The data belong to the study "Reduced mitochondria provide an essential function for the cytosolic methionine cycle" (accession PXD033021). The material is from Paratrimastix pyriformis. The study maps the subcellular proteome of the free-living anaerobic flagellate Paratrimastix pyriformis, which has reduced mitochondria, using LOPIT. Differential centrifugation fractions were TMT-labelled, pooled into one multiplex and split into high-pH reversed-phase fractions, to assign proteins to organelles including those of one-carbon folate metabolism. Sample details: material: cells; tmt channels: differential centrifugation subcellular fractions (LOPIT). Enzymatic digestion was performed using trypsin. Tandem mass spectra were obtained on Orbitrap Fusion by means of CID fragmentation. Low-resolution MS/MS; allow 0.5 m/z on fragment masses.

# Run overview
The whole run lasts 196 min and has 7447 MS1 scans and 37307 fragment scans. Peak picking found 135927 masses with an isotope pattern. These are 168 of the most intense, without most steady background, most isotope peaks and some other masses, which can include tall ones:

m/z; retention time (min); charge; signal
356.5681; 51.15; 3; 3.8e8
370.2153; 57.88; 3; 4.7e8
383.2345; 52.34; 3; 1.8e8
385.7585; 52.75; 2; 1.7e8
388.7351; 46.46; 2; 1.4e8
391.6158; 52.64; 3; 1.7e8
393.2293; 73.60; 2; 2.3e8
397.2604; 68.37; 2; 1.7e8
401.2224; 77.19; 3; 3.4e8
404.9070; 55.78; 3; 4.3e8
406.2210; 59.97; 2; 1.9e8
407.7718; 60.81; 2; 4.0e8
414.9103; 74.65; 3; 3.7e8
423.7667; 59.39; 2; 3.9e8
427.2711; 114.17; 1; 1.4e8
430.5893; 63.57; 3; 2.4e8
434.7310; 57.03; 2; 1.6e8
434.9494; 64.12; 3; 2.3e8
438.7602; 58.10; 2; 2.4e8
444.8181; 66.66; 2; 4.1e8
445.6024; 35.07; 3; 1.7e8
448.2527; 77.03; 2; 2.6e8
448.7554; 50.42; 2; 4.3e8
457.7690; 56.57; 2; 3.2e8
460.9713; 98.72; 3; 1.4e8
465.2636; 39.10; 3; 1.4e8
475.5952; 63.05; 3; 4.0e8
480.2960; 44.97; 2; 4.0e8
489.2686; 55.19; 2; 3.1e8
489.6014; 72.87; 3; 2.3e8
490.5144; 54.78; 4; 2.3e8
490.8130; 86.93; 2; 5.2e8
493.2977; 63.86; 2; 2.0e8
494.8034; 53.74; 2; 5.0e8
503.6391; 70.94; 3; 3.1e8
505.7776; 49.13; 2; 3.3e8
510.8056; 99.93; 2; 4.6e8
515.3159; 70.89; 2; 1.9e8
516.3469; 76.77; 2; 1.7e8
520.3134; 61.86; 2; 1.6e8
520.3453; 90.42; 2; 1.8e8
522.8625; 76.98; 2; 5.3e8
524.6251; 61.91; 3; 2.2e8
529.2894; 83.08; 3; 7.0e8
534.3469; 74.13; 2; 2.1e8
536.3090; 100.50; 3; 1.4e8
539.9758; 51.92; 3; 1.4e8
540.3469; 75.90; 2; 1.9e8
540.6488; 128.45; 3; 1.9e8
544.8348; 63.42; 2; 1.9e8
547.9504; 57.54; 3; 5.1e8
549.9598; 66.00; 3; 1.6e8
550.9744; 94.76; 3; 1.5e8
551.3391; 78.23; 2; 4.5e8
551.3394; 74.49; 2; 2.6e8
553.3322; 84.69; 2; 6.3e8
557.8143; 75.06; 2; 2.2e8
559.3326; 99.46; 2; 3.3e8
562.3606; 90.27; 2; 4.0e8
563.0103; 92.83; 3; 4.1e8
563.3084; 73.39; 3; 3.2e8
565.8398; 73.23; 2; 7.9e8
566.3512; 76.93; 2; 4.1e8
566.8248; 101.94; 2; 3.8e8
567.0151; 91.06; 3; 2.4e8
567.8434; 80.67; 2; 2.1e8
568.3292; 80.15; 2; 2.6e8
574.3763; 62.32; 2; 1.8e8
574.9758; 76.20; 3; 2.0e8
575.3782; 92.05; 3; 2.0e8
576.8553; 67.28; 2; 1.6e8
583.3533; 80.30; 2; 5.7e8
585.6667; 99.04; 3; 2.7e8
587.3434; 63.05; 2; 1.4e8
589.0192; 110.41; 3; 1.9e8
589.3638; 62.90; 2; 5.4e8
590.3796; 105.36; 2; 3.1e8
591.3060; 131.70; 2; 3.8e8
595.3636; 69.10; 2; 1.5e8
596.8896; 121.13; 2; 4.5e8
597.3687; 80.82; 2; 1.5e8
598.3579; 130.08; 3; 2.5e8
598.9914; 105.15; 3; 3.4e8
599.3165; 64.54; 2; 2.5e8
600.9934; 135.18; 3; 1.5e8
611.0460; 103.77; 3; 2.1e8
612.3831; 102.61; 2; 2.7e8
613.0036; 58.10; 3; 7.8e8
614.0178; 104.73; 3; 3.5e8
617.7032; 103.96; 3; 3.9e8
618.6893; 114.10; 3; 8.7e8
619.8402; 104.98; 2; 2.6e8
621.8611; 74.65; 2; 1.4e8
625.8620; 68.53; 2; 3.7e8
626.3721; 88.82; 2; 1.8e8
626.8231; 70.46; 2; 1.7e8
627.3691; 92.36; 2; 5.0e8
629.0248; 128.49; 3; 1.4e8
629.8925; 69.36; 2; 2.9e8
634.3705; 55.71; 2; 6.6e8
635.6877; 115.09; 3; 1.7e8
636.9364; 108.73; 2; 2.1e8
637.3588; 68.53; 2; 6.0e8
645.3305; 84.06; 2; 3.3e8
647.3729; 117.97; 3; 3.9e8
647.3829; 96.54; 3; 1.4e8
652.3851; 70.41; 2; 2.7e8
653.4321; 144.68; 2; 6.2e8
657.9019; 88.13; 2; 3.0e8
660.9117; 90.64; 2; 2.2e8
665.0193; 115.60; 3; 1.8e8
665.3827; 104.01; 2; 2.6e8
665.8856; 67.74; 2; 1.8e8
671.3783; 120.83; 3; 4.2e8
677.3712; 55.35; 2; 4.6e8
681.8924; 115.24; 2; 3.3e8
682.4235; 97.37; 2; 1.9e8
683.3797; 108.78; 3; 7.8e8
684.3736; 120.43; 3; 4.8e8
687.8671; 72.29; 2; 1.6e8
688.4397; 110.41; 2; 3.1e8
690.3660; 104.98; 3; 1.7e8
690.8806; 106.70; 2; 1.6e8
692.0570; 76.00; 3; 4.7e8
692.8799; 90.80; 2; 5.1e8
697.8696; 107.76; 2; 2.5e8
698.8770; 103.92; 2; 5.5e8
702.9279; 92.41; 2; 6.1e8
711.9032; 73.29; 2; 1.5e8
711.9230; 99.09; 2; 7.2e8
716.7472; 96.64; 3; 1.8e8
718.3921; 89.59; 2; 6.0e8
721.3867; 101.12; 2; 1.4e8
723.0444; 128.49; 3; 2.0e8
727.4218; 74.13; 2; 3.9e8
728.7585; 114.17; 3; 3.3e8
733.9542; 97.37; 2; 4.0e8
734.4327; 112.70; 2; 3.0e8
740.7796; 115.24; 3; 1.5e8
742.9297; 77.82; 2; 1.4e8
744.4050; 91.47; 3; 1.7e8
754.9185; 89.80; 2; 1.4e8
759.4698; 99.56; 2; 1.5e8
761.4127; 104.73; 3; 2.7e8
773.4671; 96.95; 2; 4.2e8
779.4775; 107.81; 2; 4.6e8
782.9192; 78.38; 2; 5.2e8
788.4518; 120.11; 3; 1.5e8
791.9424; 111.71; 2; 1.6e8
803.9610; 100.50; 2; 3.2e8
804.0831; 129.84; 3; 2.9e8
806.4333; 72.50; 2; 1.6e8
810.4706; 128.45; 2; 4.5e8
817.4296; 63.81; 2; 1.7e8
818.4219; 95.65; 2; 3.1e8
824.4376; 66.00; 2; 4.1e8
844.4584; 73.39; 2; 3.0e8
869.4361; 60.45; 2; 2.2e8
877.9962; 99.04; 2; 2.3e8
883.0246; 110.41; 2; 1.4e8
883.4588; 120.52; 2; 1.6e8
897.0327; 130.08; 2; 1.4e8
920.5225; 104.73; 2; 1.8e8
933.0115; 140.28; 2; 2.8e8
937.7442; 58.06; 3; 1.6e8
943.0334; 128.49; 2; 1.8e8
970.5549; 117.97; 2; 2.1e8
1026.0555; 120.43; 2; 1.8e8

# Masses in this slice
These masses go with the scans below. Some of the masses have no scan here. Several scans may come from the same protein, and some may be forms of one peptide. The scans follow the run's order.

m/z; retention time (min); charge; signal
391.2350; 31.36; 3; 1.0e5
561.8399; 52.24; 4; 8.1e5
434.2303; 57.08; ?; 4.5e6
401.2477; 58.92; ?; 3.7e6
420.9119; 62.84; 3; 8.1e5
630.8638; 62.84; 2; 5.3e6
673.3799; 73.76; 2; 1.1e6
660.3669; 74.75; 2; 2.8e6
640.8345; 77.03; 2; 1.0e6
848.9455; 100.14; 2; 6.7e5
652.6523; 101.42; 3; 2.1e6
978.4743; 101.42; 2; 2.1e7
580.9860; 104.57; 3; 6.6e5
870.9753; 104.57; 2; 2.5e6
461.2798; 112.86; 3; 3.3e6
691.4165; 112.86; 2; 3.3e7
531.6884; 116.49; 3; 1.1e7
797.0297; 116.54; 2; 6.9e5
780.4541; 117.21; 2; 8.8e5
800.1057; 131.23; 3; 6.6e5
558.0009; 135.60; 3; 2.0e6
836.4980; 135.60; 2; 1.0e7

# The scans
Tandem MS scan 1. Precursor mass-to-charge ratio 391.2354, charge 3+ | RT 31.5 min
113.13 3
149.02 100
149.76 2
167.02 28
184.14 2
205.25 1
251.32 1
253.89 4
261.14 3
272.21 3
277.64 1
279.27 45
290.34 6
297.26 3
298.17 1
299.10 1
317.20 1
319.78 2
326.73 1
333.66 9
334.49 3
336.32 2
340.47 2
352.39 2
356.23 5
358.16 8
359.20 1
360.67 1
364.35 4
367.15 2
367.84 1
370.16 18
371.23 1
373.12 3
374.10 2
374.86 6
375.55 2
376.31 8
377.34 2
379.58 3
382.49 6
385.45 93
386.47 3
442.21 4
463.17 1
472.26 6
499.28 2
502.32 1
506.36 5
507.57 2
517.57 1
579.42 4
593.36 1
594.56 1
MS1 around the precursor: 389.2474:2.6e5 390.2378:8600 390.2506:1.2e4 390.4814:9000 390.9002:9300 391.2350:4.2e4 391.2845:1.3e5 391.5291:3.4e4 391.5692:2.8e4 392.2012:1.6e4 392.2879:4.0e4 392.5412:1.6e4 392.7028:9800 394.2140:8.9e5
Interpreted peaks:
y(4)++: 253.89
y(2): 272.21
y(5)++: 297.26
b(4)++ or b(7)+++: 333.66
b(5)++: 382.49
p-H2O+++: 385.45
b(7)++: 499.28
y(4): 506.36
b(3): 579.42
Proposed peptide: [+229.1629]-VIHSPHPR, 95%
Source protein: glutamine--tRNA ligase (PAPYR_2615, A0ABQ8URK0)

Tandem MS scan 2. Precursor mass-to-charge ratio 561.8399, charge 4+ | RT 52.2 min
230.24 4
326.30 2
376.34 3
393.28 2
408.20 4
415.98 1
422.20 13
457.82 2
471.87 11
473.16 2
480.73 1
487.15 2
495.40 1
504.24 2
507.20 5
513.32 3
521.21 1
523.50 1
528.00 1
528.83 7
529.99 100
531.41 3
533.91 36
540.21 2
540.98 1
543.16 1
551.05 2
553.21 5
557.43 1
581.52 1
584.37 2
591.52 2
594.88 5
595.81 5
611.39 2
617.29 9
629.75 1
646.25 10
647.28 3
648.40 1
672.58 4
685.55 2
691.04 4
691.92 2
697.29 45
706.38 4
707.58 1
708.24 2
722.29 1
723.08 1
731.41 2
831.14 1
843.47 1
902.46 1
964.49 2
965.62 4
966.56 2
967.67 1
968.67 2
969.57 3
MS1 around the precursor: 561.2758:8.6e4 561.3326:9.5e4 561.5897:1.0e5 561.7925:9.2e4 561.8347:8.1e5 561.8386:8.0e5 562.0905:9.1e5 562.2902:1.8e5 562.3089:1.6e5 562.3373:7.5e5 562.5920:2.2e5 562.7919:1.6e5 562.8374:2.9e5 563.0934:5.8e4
Interpreted peaks:
y(1): 376.34
b(3)-H2O: 513.32
b(3): 531.41
y(8)+++: 533.91
b(7)++: 594.88
b(4): 646.25
b(4) isotope: 647.28
Proposed peptide: [+229.1629]-TEADNAK[+229.1629]PEK[+229.1629]PK[+229.1629], 99%
Source protein: glutamine--tRNA ligase (PAPYR_2615, A0ABQ8URK0)

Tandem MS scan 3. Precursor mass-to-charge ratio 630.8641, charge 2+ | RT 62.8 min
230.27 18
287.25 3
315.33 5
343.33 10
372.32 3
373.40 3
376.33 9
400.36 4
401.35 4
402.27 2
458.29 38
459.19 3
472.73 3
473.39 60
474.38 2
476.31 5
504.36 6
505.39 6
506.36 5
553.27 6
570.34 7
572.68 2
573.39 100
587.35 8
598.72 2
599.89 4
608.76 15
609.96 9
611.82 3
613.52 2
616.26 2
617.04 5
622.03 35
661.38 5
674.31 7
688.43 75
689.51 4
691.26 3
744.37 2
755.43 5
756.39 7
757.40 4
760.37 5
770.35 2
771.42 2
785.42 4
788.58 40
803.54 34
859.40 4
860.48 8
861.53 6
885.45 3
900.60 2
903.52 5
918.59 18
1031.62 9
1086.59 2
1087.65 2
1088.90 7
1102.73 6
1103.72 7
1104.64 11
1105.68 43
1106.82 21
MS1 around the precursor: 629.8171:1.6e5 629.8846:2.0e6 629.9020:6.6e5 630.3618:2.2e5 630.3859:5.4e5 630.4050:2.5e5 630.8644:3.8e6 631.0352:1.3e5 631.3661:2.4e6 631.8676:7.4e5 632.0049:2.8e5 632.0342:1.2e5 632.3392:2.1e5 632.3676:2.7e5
Interpreted peaks:
a(1): 315.33
b(1): 343.33
y(1): 376.33
b(2): 458.29
b(2) isotope: 459.19
y(2): 473.39
y(2) isotope: 474.38
y(3)-NH3: 570.34
b(3): 573.39
y(3): 587.35
p-H2O++: 622.03
b(4): 674.31
y(4): 688.43
y(4) isotope: 689.51
b(5)-H2O: 770.35
b(5)-NH3: 771.42
y(5)-H2O: 785.42
b(5): 788.58
y(5): 803.54
b(6): 885.45
y(6)-H2O: 900.60
y(6): 918.59
Proposed peptide: [+229.1629]-LDDTNPK[+229.1629], 99%
Source protein: glutamine--tRNA ligase (PAPYR_2615, A0ABQ8URK0)

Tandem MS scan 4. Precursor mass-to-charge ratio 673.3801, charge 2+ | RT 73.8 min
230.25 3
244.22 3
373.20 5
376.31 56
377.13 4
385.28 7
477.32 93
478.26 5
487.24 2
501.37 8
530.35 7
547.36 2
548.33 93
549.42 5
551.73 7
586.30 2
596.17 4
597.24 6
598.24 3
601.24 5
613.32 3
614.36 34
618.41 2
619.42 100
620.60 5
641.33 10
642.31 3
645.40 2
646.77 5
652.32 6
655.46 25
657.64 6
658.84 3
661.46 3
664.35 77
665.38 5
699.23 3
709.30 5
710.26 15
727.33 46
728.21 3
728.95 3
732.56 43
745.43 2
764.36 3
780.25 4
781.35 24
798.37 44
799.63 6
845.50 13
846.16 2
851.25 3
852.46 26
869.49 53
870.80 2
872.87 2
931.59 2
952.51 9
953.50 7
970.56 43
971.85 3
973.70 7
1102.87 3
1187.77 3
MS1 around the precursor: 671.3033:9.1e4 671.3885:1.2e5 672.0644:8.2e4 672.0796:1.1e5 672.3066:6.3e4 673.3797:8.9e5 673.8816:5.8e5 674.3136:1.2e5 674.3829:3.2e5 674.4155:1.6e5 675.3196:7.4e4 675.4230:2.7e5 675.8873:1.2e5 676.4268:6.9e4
Interpreted peaks:
b(2): 244.22
b(3): 373.20
y(1): 376.31
y(1) isotope: 377.13
y(2): 477.32
y(2) isotope: 478.26
b(4): 501.37
y(3)-H2O: 530.35
y(3): 548.33
y(3) isotope: 549.42
a(5): 586.30
b(5)-H2O: 596.17
b(5)-NH3: 597.24
b(5)-NH3 isotope: 598.24
b(5): 614.36
y(4): 619.42
y(4) isotope: 620.60
p-H2O++: 664.35
b(6)-H2O: 709.30
b(6)-NH3: 710.26
b(6): 727.33
b(6) isotope: 728.21
y(5): 732.56
b(7)-NH3: 781.35
b(7): 798.37
y(6): 845.50
b(8)-NH3: 852.46
b(8): 869.49
b(9)-H2O: 952.51
b(9): 970.56
y(7): 973.70
Proposed peptide: NEEQLLAATK[+229.1629], 99%
Source protein: glutamine--tRNA ligase (PAPYR_2615, A0ABQ8URK0)

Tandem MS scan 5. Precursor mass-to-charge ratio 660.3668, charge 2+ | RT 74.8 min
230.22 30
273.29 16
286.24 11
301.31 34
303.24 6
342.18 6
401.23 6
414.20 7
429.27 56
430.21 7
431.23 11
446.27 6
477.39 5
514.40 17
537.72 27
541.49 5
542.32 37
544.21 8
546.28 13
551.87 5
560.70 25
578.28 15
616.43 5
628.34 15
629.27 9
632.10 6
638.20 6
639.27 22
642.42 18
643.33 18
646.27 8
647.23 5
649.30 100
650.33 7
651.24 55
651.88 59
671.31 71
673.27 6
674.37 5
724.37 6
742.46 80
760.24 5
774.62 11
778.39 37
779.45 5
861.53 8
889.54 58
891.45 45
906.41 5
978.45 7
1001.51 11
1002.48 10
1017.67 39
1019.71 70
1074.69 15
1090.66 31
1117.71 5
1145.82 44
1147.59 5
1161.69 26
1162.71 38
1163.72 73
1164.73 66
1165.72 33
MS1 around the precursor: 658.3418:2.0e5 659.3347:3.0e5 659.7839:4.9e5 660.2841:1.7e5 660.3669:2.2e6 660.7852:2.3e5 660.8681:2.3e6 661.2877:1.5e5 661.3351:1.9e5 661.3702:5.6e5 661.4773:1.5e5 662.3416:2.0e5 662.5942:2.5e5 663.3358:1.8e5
Interpreted peaks:
a(1): 273.29
y(3)-NH3: 286.24
b(1): 301.31
y(3): 303.24
a(2): 401.23
y(4)-NH3: 414.20
b(2): 429.27
b(2) isotope: 430.21
y(4): 431.23
y(8)++: 446.27
a(3): 514.40
b(3): 542.32
y(5): 578.28
y(6): 649.30
y(6) isotope: 650.33
p-H2O++: 651.24
b(4): 671.31
b(5)-H2O: 724.37
b(5): 742.46
y(7): 778.39
y(7) isotope: 779.45
a(6): 861.53
b(6): 889.54
y(8): 891.45
y(9)-H2O: 1001.51
b(7): 1017.67
y(9): 1019.71
b(8): 1074.69
a(9): 1117.71
b(9): 1145.82
Proposed peptide: [+229.1629]-AQLEAFQGAR, 99%
Source protein: Adenosine kinase (PAPYR_2824, A0ABQ8UTT9)

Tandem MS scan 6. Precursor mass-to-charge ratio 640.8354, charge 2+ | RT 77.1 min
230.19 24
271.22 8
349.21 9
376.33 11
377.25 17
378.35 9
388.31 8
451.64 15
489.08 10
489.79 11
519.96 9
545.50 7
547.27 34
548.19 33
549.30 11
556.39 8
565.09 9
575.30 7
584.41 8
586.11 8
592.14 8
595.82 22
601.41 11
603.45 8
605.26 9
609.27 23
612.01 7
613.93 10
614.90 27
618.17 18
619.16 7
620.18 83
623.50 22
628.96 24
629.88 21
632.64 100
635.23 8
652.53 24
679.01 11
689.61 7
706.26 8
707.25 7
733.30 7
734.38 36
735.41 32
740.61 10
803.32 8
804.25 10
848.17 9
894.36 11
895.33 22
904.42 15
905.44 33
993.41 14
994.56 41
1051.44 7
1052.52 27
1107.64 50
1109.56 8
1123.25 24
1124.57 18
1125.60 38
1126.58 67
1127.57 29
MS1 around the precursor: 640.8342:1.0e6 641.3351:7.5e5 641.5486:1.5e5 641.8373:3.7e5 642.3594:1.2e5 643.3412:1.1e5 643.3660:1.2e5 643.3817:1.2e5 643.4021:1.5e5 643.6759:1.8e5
Interpreted peaks:
y(2)-NH3: 271.22
a(1): 349.21
b(1): 377.25
y(4): 547.27
b(4): 605.26
p-NH3++: 632.64
a(5): 706.26
y(6): 733.30
b(5): 734.38
b(6): 894.36
y(8): 904.42
b(7): 993.41
Proposed peptide: [+229.1629]-FGNGEC[+57.0215]VLR, 98%
Source protein: glutamine--tRNA ligase (PAPYR_2615, A0ABQ8URK0)

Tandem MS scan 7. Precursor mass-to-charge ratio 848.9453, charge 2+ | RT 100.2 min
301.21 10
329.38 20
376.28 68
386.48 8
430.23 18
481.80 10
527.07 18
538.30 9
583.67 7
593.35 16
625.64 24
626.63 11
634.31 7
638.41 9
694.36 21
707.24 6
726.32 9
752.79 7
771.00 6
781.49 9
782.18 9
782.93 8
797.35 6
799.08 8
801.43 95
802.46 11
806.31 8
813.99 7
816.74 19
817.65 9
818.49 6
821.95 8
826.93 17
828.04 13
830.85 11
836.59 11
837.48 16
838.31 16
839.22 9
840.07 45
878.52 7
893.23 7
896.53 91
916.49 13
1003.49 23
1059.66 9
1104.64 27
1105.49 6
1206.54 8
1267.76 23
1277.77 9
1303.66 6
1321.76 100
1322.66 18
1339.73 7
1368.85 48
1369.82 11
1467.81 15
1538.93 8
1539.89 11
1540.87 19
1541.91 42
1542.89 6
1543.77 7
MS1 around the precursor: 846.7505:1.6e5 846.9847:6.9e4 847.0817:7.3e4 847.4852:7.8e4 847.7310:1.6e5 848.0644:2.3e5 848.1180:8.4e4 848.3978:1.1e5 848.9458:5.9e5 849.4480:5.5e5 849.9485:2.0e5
Interpreted peaks:
a(1): 301.21
b(1): 329.38
y(1): 376.28
b(2): 430.23
b(3): 593.35
y(8)++: 634.31
y(3): 638.41
b(4): 694.36
b(5): 781.49
y(4): 801.43
y(4) isotope: 802.46
p-H2O++: 840.07
b(6)-H2O: 878.52
b(6): 896.53
y(5): 916.49
y(6): 1003.49
b(7): 1059.66
y(7): 1104.64
y(7) isotope: 1105.49
b(8): 1206.54
y(8): 1267.76
b(9)-H2O: 1303.66
b(9): 1321.76
b(9) isotope: 1322.66
y(9): 1368.85
y(9) isotope: 1369.82
Proposed peptide: [+229.1629]-VTYTSDYFDK[+229.1629], 99%
Source protein: glutamine--tRNA ligase (PAPYR_2615, A0ABQ8URK0)

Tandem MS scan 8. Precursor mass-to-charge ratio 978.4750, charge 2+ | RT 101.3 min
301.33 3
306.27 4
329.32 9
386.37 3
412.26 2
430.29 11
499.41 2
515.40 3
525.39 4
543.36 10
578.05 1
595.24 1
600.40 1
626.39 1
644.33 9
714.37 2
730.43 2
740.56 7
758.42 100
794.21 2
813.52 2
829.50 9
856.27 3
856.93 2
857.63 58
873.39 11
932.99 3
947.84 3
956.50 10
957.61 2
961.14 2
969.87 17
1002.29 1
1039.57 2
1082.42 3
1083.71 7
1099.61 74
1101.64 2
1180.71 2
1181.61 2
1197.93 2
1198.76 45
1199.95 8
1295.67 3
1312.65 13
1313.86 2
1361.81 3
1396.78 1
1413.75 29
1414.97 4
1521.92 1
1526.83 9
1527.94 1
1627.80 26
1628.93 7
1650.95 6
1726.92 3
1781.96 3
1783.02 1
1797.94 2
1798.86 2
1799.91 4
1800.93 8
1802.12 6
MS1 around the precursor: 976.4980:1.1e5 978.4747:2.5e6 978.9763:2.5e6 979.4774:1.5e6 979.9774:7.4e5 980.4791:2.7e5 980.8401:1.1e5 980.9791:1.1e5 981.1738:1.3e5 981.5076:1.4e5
Interpreted peaks:
a(1): 301.33
y(2): 306.27
b(1): 329.32
b(2)-H2O: 412.26
b(2): 430.29
a(3): 515.40
b(3)-H2O: 525.39
b(3): 543.36
y(4): 595.24
b(4): 644.33
a(5): 730.43
b(5)-H2O: 740.56
y(5): 758.42
a(6): 829.50
y(6)-NH3: 856.27
b(6): 857.63
y(6): 873.39
p-H2O++: 969.87
y(8)-NH3: 1082.42
b(8): 1083.71
y(8): 1099.61
b(9) or y(9): 1198.76
y(10)-NH3: 1295.67
y(10): 1312.65
b(10): 1361.81
y(11): 1413.75
b(11): 1521.92
y(12): 1526.83
y(12) isotope: 1527.94
y(13): 1627.80
y(13) isotope: 1628.93
b(12): 1650.95
b(13): 1781.96
b(13) isotope: 1783.02
Proposed peptide: [+229.1629]-VTITNVPEDYC[+57.0215]EMR, 99%
Source protein: glutamine--tRNA ligase (PAPYR_2615, A0ABQ8URK0)

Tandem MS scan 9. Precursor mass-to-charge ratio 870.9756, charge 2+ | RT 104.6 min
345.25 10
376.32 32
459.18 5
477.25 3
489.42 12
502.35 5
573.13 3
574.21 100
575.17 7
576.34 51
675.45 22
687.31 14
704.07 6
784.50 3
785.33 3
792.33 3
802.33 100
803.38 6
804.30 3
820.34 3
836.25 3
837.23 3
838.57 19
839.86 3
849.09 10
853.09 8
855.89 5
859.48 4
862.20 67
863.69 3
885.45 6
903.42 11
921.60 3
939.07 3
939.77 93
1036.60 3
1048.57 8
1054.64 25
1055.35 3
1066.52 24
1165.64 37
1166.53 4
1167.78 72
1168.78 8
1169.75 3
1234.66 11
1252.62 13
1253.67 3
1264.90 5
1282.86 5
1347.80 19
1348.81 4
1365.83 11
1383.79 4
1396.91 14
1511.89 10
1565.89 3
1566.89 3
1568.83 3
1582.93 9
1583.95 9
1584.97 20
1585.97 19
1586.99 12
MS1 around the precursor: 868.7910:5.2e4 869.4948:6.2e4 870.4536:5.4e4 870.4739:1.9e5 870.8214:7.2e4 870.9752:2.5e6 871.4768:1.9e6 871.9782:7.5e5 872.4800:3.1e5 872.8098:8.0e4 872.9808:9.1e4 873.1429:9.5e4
Interpreted peaks:
b(1): 345.25
y(1): 376.32
b(2): 459.18
y(2): 489.42
b(3): 574.21
b(3) isotope: 575.17
y(3): 576.34
y(4): 675.45
b(4): 687.31
b(5)-H2O: 784.50
b(5): 802.33
b(5) isotope: 803.38
y(5): 838.57
p-H2O++: 862.20
b(6)-H2O: 885.45
b(6): 903.42
y(6)-H2O: 921.60
y(6): 939.77
y(7)-H2O: 1036.60
b(7)-H2O: 1048.57
y(7): 1054.64
b(7): 1066.52
b(8): 1165.64
b(8) isotope: 1166.53
y(8): 1167.78
y(8) isotope: 1168.78
b(9)-H2O: 1234.66
b(9): 1252.62
b(9) isotope: 1253.67
y(9): 1282.86
b(10)-H2O: 1347.80
b(10): 1365.83
y(10): 1396.91
Proposed peptide: [+229.1629]-DNDIDTYVSIK[+229.1629], 99%
Source protein: Adenosine kinase (PAPYR_2824, A0ABQ8UTT9)

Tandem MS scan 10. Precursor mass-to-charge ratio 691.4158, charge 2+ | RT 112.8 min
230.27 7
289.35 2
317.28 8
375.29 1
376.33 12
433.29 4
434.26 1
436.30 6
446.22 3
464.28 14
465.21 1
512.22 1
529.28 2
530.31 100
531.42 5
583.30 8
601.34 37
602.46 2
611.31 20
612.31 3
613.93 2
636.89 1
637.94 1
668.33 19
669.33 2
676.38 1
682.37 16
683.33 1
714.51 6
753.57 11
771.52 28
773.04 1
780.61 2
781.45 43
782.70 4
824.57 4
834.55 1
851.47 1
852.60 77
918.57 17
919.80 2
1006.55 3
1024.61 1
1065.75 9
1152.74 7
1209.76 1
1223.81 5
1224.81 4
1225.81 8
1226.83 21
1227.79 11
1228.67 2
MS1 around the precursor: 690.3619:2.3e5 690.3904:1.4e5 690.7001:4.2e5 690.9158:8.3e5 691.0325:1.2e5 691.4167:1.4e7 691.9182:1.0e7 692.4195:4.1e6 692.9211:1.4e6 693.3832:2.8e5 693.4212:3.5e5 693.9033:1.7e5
Interpreted peaks:
b(1): 317.28
y(1): 376.33
y(2): 433.29
y(2) isotope: 434.26
a(2): 436.30
b(2)-H2O: 446.22
b(2): 464.28
b(2) isotope: 465.21
y(3): 530.31
y(3) isotope: 531.42
y(4): 601.34
y(4) isotope: 602.46
b(3): 611.31
b(3) isotope: 612.31
b(4): 668.33
b(4) isotope: 669.33
p-H2O++: 682.37
y(5): 714.51
y(6)-H2O or a(5): 753.57
y(6): 771.52
b(5): 781.45
a(6): 824.57
b(6): 852.60
y(7): 918.57
b(8): 1006.55
y(8): 1065.75
Proposed peptide: [+229.1629]-SFFGLAPGK[+229.1629], 99%
Source protein: glutamine--tRNA ligase (PAPYR_2615, A0ABQ8URK0)

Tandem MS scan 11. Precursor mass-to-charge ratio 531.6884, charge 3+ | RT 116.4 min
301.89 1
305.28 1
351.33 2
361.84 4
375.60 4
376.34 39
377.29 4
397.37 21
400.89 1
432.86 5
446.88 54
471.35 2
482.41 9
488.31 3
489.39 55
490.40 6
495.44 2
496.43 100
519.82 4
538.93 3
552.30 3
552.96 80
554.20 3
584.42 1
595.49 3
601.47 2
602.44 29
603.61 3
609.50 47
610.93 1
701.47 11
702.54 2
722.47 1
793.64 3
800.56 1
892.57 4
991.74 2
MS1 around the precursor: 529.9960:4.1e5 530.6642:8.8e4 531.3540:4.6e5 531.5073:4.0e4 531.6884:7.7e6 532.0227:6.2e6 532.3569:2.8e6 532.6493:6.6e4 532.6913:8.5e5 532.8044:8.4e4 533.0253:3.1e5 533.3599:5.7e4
Interpreted peaks:
y(4)++: 351.33
b(4)++: 361.84
y(1): 376.34
y(1) isotope: 377.29
b(5)++: 397.37
b(6)++: 446.88
y(2): 489.39
y(2) isotope: 490.40
b(7)++: 496.43
b(8)++: 552.96
y(3): 602.44
y(3) isotope: 603.61
b(9)++ or b(3): 609.50
y(4): 701.47
y(4) isotope: 702.54
b(4): 722.47
b(5): 793.64
y(5): 800.56
b(6): 892.57
b(7): 991.74
Proposed peptide: [+229.1629]-LHELAVVLIK[+229.1629], 99%
Source protein: glutamine--tRNA ligase (PAPYR_2615, A0ABQ8URK0)

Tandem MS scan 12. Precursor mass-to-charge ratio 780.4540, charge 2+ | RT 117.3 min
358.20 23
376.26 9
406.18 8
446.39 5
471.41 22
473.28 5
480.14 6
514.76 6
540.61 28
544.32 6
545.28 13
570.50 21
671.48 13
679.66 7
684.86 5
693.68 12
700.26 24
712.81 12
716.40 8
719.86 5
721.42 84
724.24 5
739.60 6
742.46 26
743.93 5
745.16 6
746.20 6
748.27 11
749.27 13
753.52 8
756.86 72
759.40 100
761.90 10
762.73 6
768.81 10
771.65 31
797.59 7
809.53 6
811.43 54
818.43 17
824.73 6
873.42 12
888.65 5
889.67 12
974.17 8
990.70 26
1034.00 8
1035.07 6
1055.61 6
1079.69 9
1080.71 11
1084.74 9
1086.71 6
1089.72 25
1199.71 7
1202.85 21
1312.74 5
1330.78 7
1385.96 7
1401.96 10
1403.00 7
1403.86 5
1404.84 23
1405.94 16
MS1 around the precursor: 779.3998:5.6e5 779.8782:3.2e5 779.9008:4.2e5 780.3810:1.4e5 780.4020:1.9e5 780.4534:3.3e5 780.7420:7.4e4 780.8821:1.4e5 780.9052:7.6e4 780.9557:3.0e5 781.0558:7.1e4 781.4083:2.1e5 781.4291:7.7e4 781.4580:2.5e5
Interpreted peaks: no ion series assigned
Proposed peptide: unknown

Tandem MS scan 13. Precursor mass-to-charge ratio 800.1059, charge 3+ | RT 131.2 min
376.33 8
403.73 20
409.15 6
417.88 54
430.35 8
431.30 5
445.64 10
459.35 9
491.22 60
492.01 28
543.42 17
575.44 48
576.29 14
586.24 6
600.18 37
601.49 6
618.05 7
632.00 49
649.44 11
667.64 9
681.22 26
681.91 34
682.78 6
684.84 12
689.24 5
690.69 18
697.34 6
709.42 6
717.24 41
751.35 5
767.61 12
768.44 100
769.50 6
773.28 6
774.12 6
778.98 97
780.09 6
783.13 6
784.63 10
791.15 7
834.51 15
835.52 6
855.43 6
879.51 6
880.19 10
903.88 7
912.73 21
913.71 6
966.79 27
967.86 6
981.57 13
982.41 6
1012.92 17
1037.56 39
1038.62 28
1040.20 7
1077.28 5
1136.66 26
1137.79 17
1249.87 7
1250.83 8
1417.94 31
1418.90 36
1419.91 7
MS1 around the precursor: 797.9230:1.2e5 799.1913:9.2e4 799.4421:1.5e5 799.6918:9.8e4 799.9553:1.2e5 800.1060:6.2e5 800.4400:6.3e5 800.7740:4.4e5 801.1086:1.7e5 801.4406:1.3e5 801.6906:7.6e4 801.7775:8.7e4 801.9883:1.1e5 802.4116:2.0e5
Interpreted peaks:
b(6)++: 417.88
b(2): 430.35
b(7)++: 491.22
b(3): 543.42
y(5): 575.44
y(5) isotope: 576.29
b(4): 600.18
b(10)++: 632.00
b(11)++: 681.22
y(6): 690.69
b(5): 697.34
y(13)++: 709.42
b(12)++: 717.24
y(14)-H2O++: 774.12
y(14)++: 783.13
b(6): 834.51
b(6) isotope: 835.52
b(15)++: 912.73
y(8): 966.79
y(8) isotope: 967.86
b(7): 981.57
b(7) isotope: 982.41
b(17)++: 1012.92
y(9): 1037.56
y(9) isotope: 1038.62
y(10): 1136.66
y(10) isotope: 1137.79
y(11): 1249.87
y(13): 1417.94
Proposed peptide: [+229.1629]-AEIGPHM[+15.9949]PALVAYIDSLSIR, 99%
Source protein: glutamine--tRNA ligase (PAPYR_2615, A0ABQ8URK0)

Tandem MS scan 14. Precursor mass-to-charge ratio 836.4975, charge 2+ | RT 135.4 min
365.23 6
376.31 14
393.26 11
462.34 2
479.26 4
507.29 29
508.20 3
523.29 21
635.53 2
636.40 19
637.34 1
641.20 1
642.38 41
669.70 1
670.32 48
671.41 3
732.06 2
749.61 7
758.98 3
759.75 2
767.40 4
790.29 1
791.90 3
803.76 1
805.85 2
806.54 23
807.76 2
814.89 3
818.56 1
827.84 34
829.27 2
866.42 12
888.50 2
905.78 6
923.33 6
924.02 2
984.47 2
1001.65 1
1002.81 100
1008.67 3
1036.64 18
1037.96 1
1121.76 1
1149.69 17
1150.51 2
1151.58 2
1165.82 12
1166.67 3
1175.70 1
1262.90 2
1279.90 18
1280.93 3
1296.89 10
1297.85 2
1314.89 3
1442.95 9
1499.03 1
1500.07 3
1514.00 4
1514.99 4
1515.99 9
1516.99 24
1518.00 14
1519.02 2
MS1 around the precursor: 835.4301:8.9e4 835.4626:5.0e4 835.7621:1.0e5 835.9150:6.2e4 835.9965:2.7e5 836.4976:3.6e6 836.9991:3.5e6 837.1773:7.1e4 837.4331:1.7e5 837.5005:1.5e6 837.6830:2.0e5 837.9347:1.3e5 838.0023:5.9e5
Interpreted peaks:
a(1): 365.23
y(1): 376.31
b(1): 393.26
a(2): 479.26
b(2): 507.29
b(2) isotope: 508.20
y(2): 523.29
y(3): 636.40
y(3) isotope: 637.34
a(3): 642.38
b(3): 670.32
b(3) isotope: 671.41
y(4): 749.61
b(4): 767.40
y(5): 806.54
p-H2O++: 827.84
b(5): 866.42
y(6)-NH3: 888.50
y(6): 905.78
b(6): 923.33
y(7): 1002.81
a(7): 1008.67
b(7): 1036.64
b(8): 1149.69
b(8) isotope: 1150.51
y(8): 1165.82
y(8) isotope: 1166.67
y(9): 1279.90
y(9) isotope: 1280.93
b(9): 1296.89
b(9) isotope: 1297.85
Proposed peptide: [+229.1629]-YNYPVGLLFK[+229.1629], 99%
Source protein: glutamine--tRNA ligase (PAPYR_2615, A0ABQ8URK0)

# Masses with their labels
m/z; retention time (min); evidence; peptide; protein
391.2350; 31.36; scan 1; [+229.1629]-VIHSPHPR; glutamine--tRNA ligase (A0ABQ8URK0)
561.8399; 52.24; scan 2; [+229.1629]-TEADNAK[+229.1629]PEK[+229.1629]PK[+229.1629]; glutamine--tRNA ligase (A0ABQ8URK0)
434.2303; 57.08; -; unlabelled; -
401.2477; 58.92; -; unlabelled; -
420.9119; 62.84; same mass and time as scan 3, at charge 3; [+229.1629]-LDDTNPK[+229.1629]; glutamine--tRNA ligase (A0ABQ8URK0)
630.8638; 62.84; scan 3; [+229.1629]-LDDTNPK[+229.1629]; glutamine--tRNA ligase (A0ABQ8URK0)
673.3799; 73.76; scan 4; NEEQLLAATK[+229.1629]; glutamine--tRNA ligase (A0ABQ8URK0)
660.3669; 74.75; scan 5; [+229.1629]-AQLEAFQGAR; Adenosine kinase (A0ABQ8UTT9)
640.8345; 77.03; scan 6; [+229.1629]-FGNGEC[+57.0215]VLR; glutamine--tRNA ligase (A0ABQ8URK0)
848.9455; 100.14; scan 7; [+229.1629]-VTYTSDYFDK[+229.1629]; glutamine--tRNA ligase (A0ABQ8URK0)
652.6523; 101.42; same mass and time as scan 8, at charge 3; [+229.1629]-VTITNVPEDYC[+57.0215]EMR; glutamine--tRNA ligase (A0ABQ8URK0)
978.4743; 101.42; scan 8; [+229.1629]-VTITNVPEDYC[+57.0215]EMR; glutamine--tRNA ligase (A0ABQ8URK0)
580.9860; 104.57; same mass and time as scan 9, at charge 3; [+229.1629]-DNDIDTYVSIK[+229.1629]; Adenosine kinase (A0ABQ8UTT9)
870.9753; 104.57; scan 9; [+229.1629]-DNDIDTYVSIK[+229.1629]; Adenosine kinase (A0ABQ8UTT9)
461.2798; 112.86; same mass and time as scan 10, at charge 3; [+229.1629]-SFFGLAPGK[+229.1629]; glutamine--tRNA ligase (A0ABQ8URK0)
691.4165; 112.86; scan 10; [+229.1629]-SFFGLAPGK[+229.1629]; glutamine--tRNA ligase (A0ABQ8URK0)
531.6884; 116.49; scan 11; [+229.1629]-LHELAVVLIK[+229.1629]; glutamine--tRNA ligase (A0ABQ8URK0)
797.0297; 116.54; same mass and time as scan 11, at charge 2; [+229.1629]-LHELAVVLIK[+229.1629]; glutamine--tRNA ligase (A0ABQ8URK0)
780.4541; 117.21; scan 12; unlabelled; -
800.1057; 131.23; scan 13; [+229.1629]-AEIGPHM[+15.9949]PALVAYIDSLSIR; glutamine--tRNA ligase (A0ABQ8URK0)
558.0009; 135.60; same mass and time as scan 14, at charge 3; [+229.1629]-YNYPVGLLFK[+229.1629]; glutamine--tRNA ligase (A0ABQ8URK0)
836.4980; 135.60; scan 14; [+229.1629]-YNYPVGLLFK[+229.1629]; glutamine--tRNA ligase (A0ABQ8URK0)

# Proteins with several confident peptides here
- Scans 1, 2, 3, 4, 6, 7, 8, 10, 11, 13 and 14: 11 peptides of glutamine--tRNA ligase (PAPYR_2615, A0ABQ8URK0). These scans cover residues 36-65, 116-125, 155-166, 279-285, 309-328, 374-382, 402-409, 559-572 and 608-616 of its 764 residues.
- Scans 5 and 9: 2 peptides of Adenosine kinase (PAPYR_2824, A0ABQ8UTT9). These scans cover residues 47-56 and 162-172 of its 533 residues.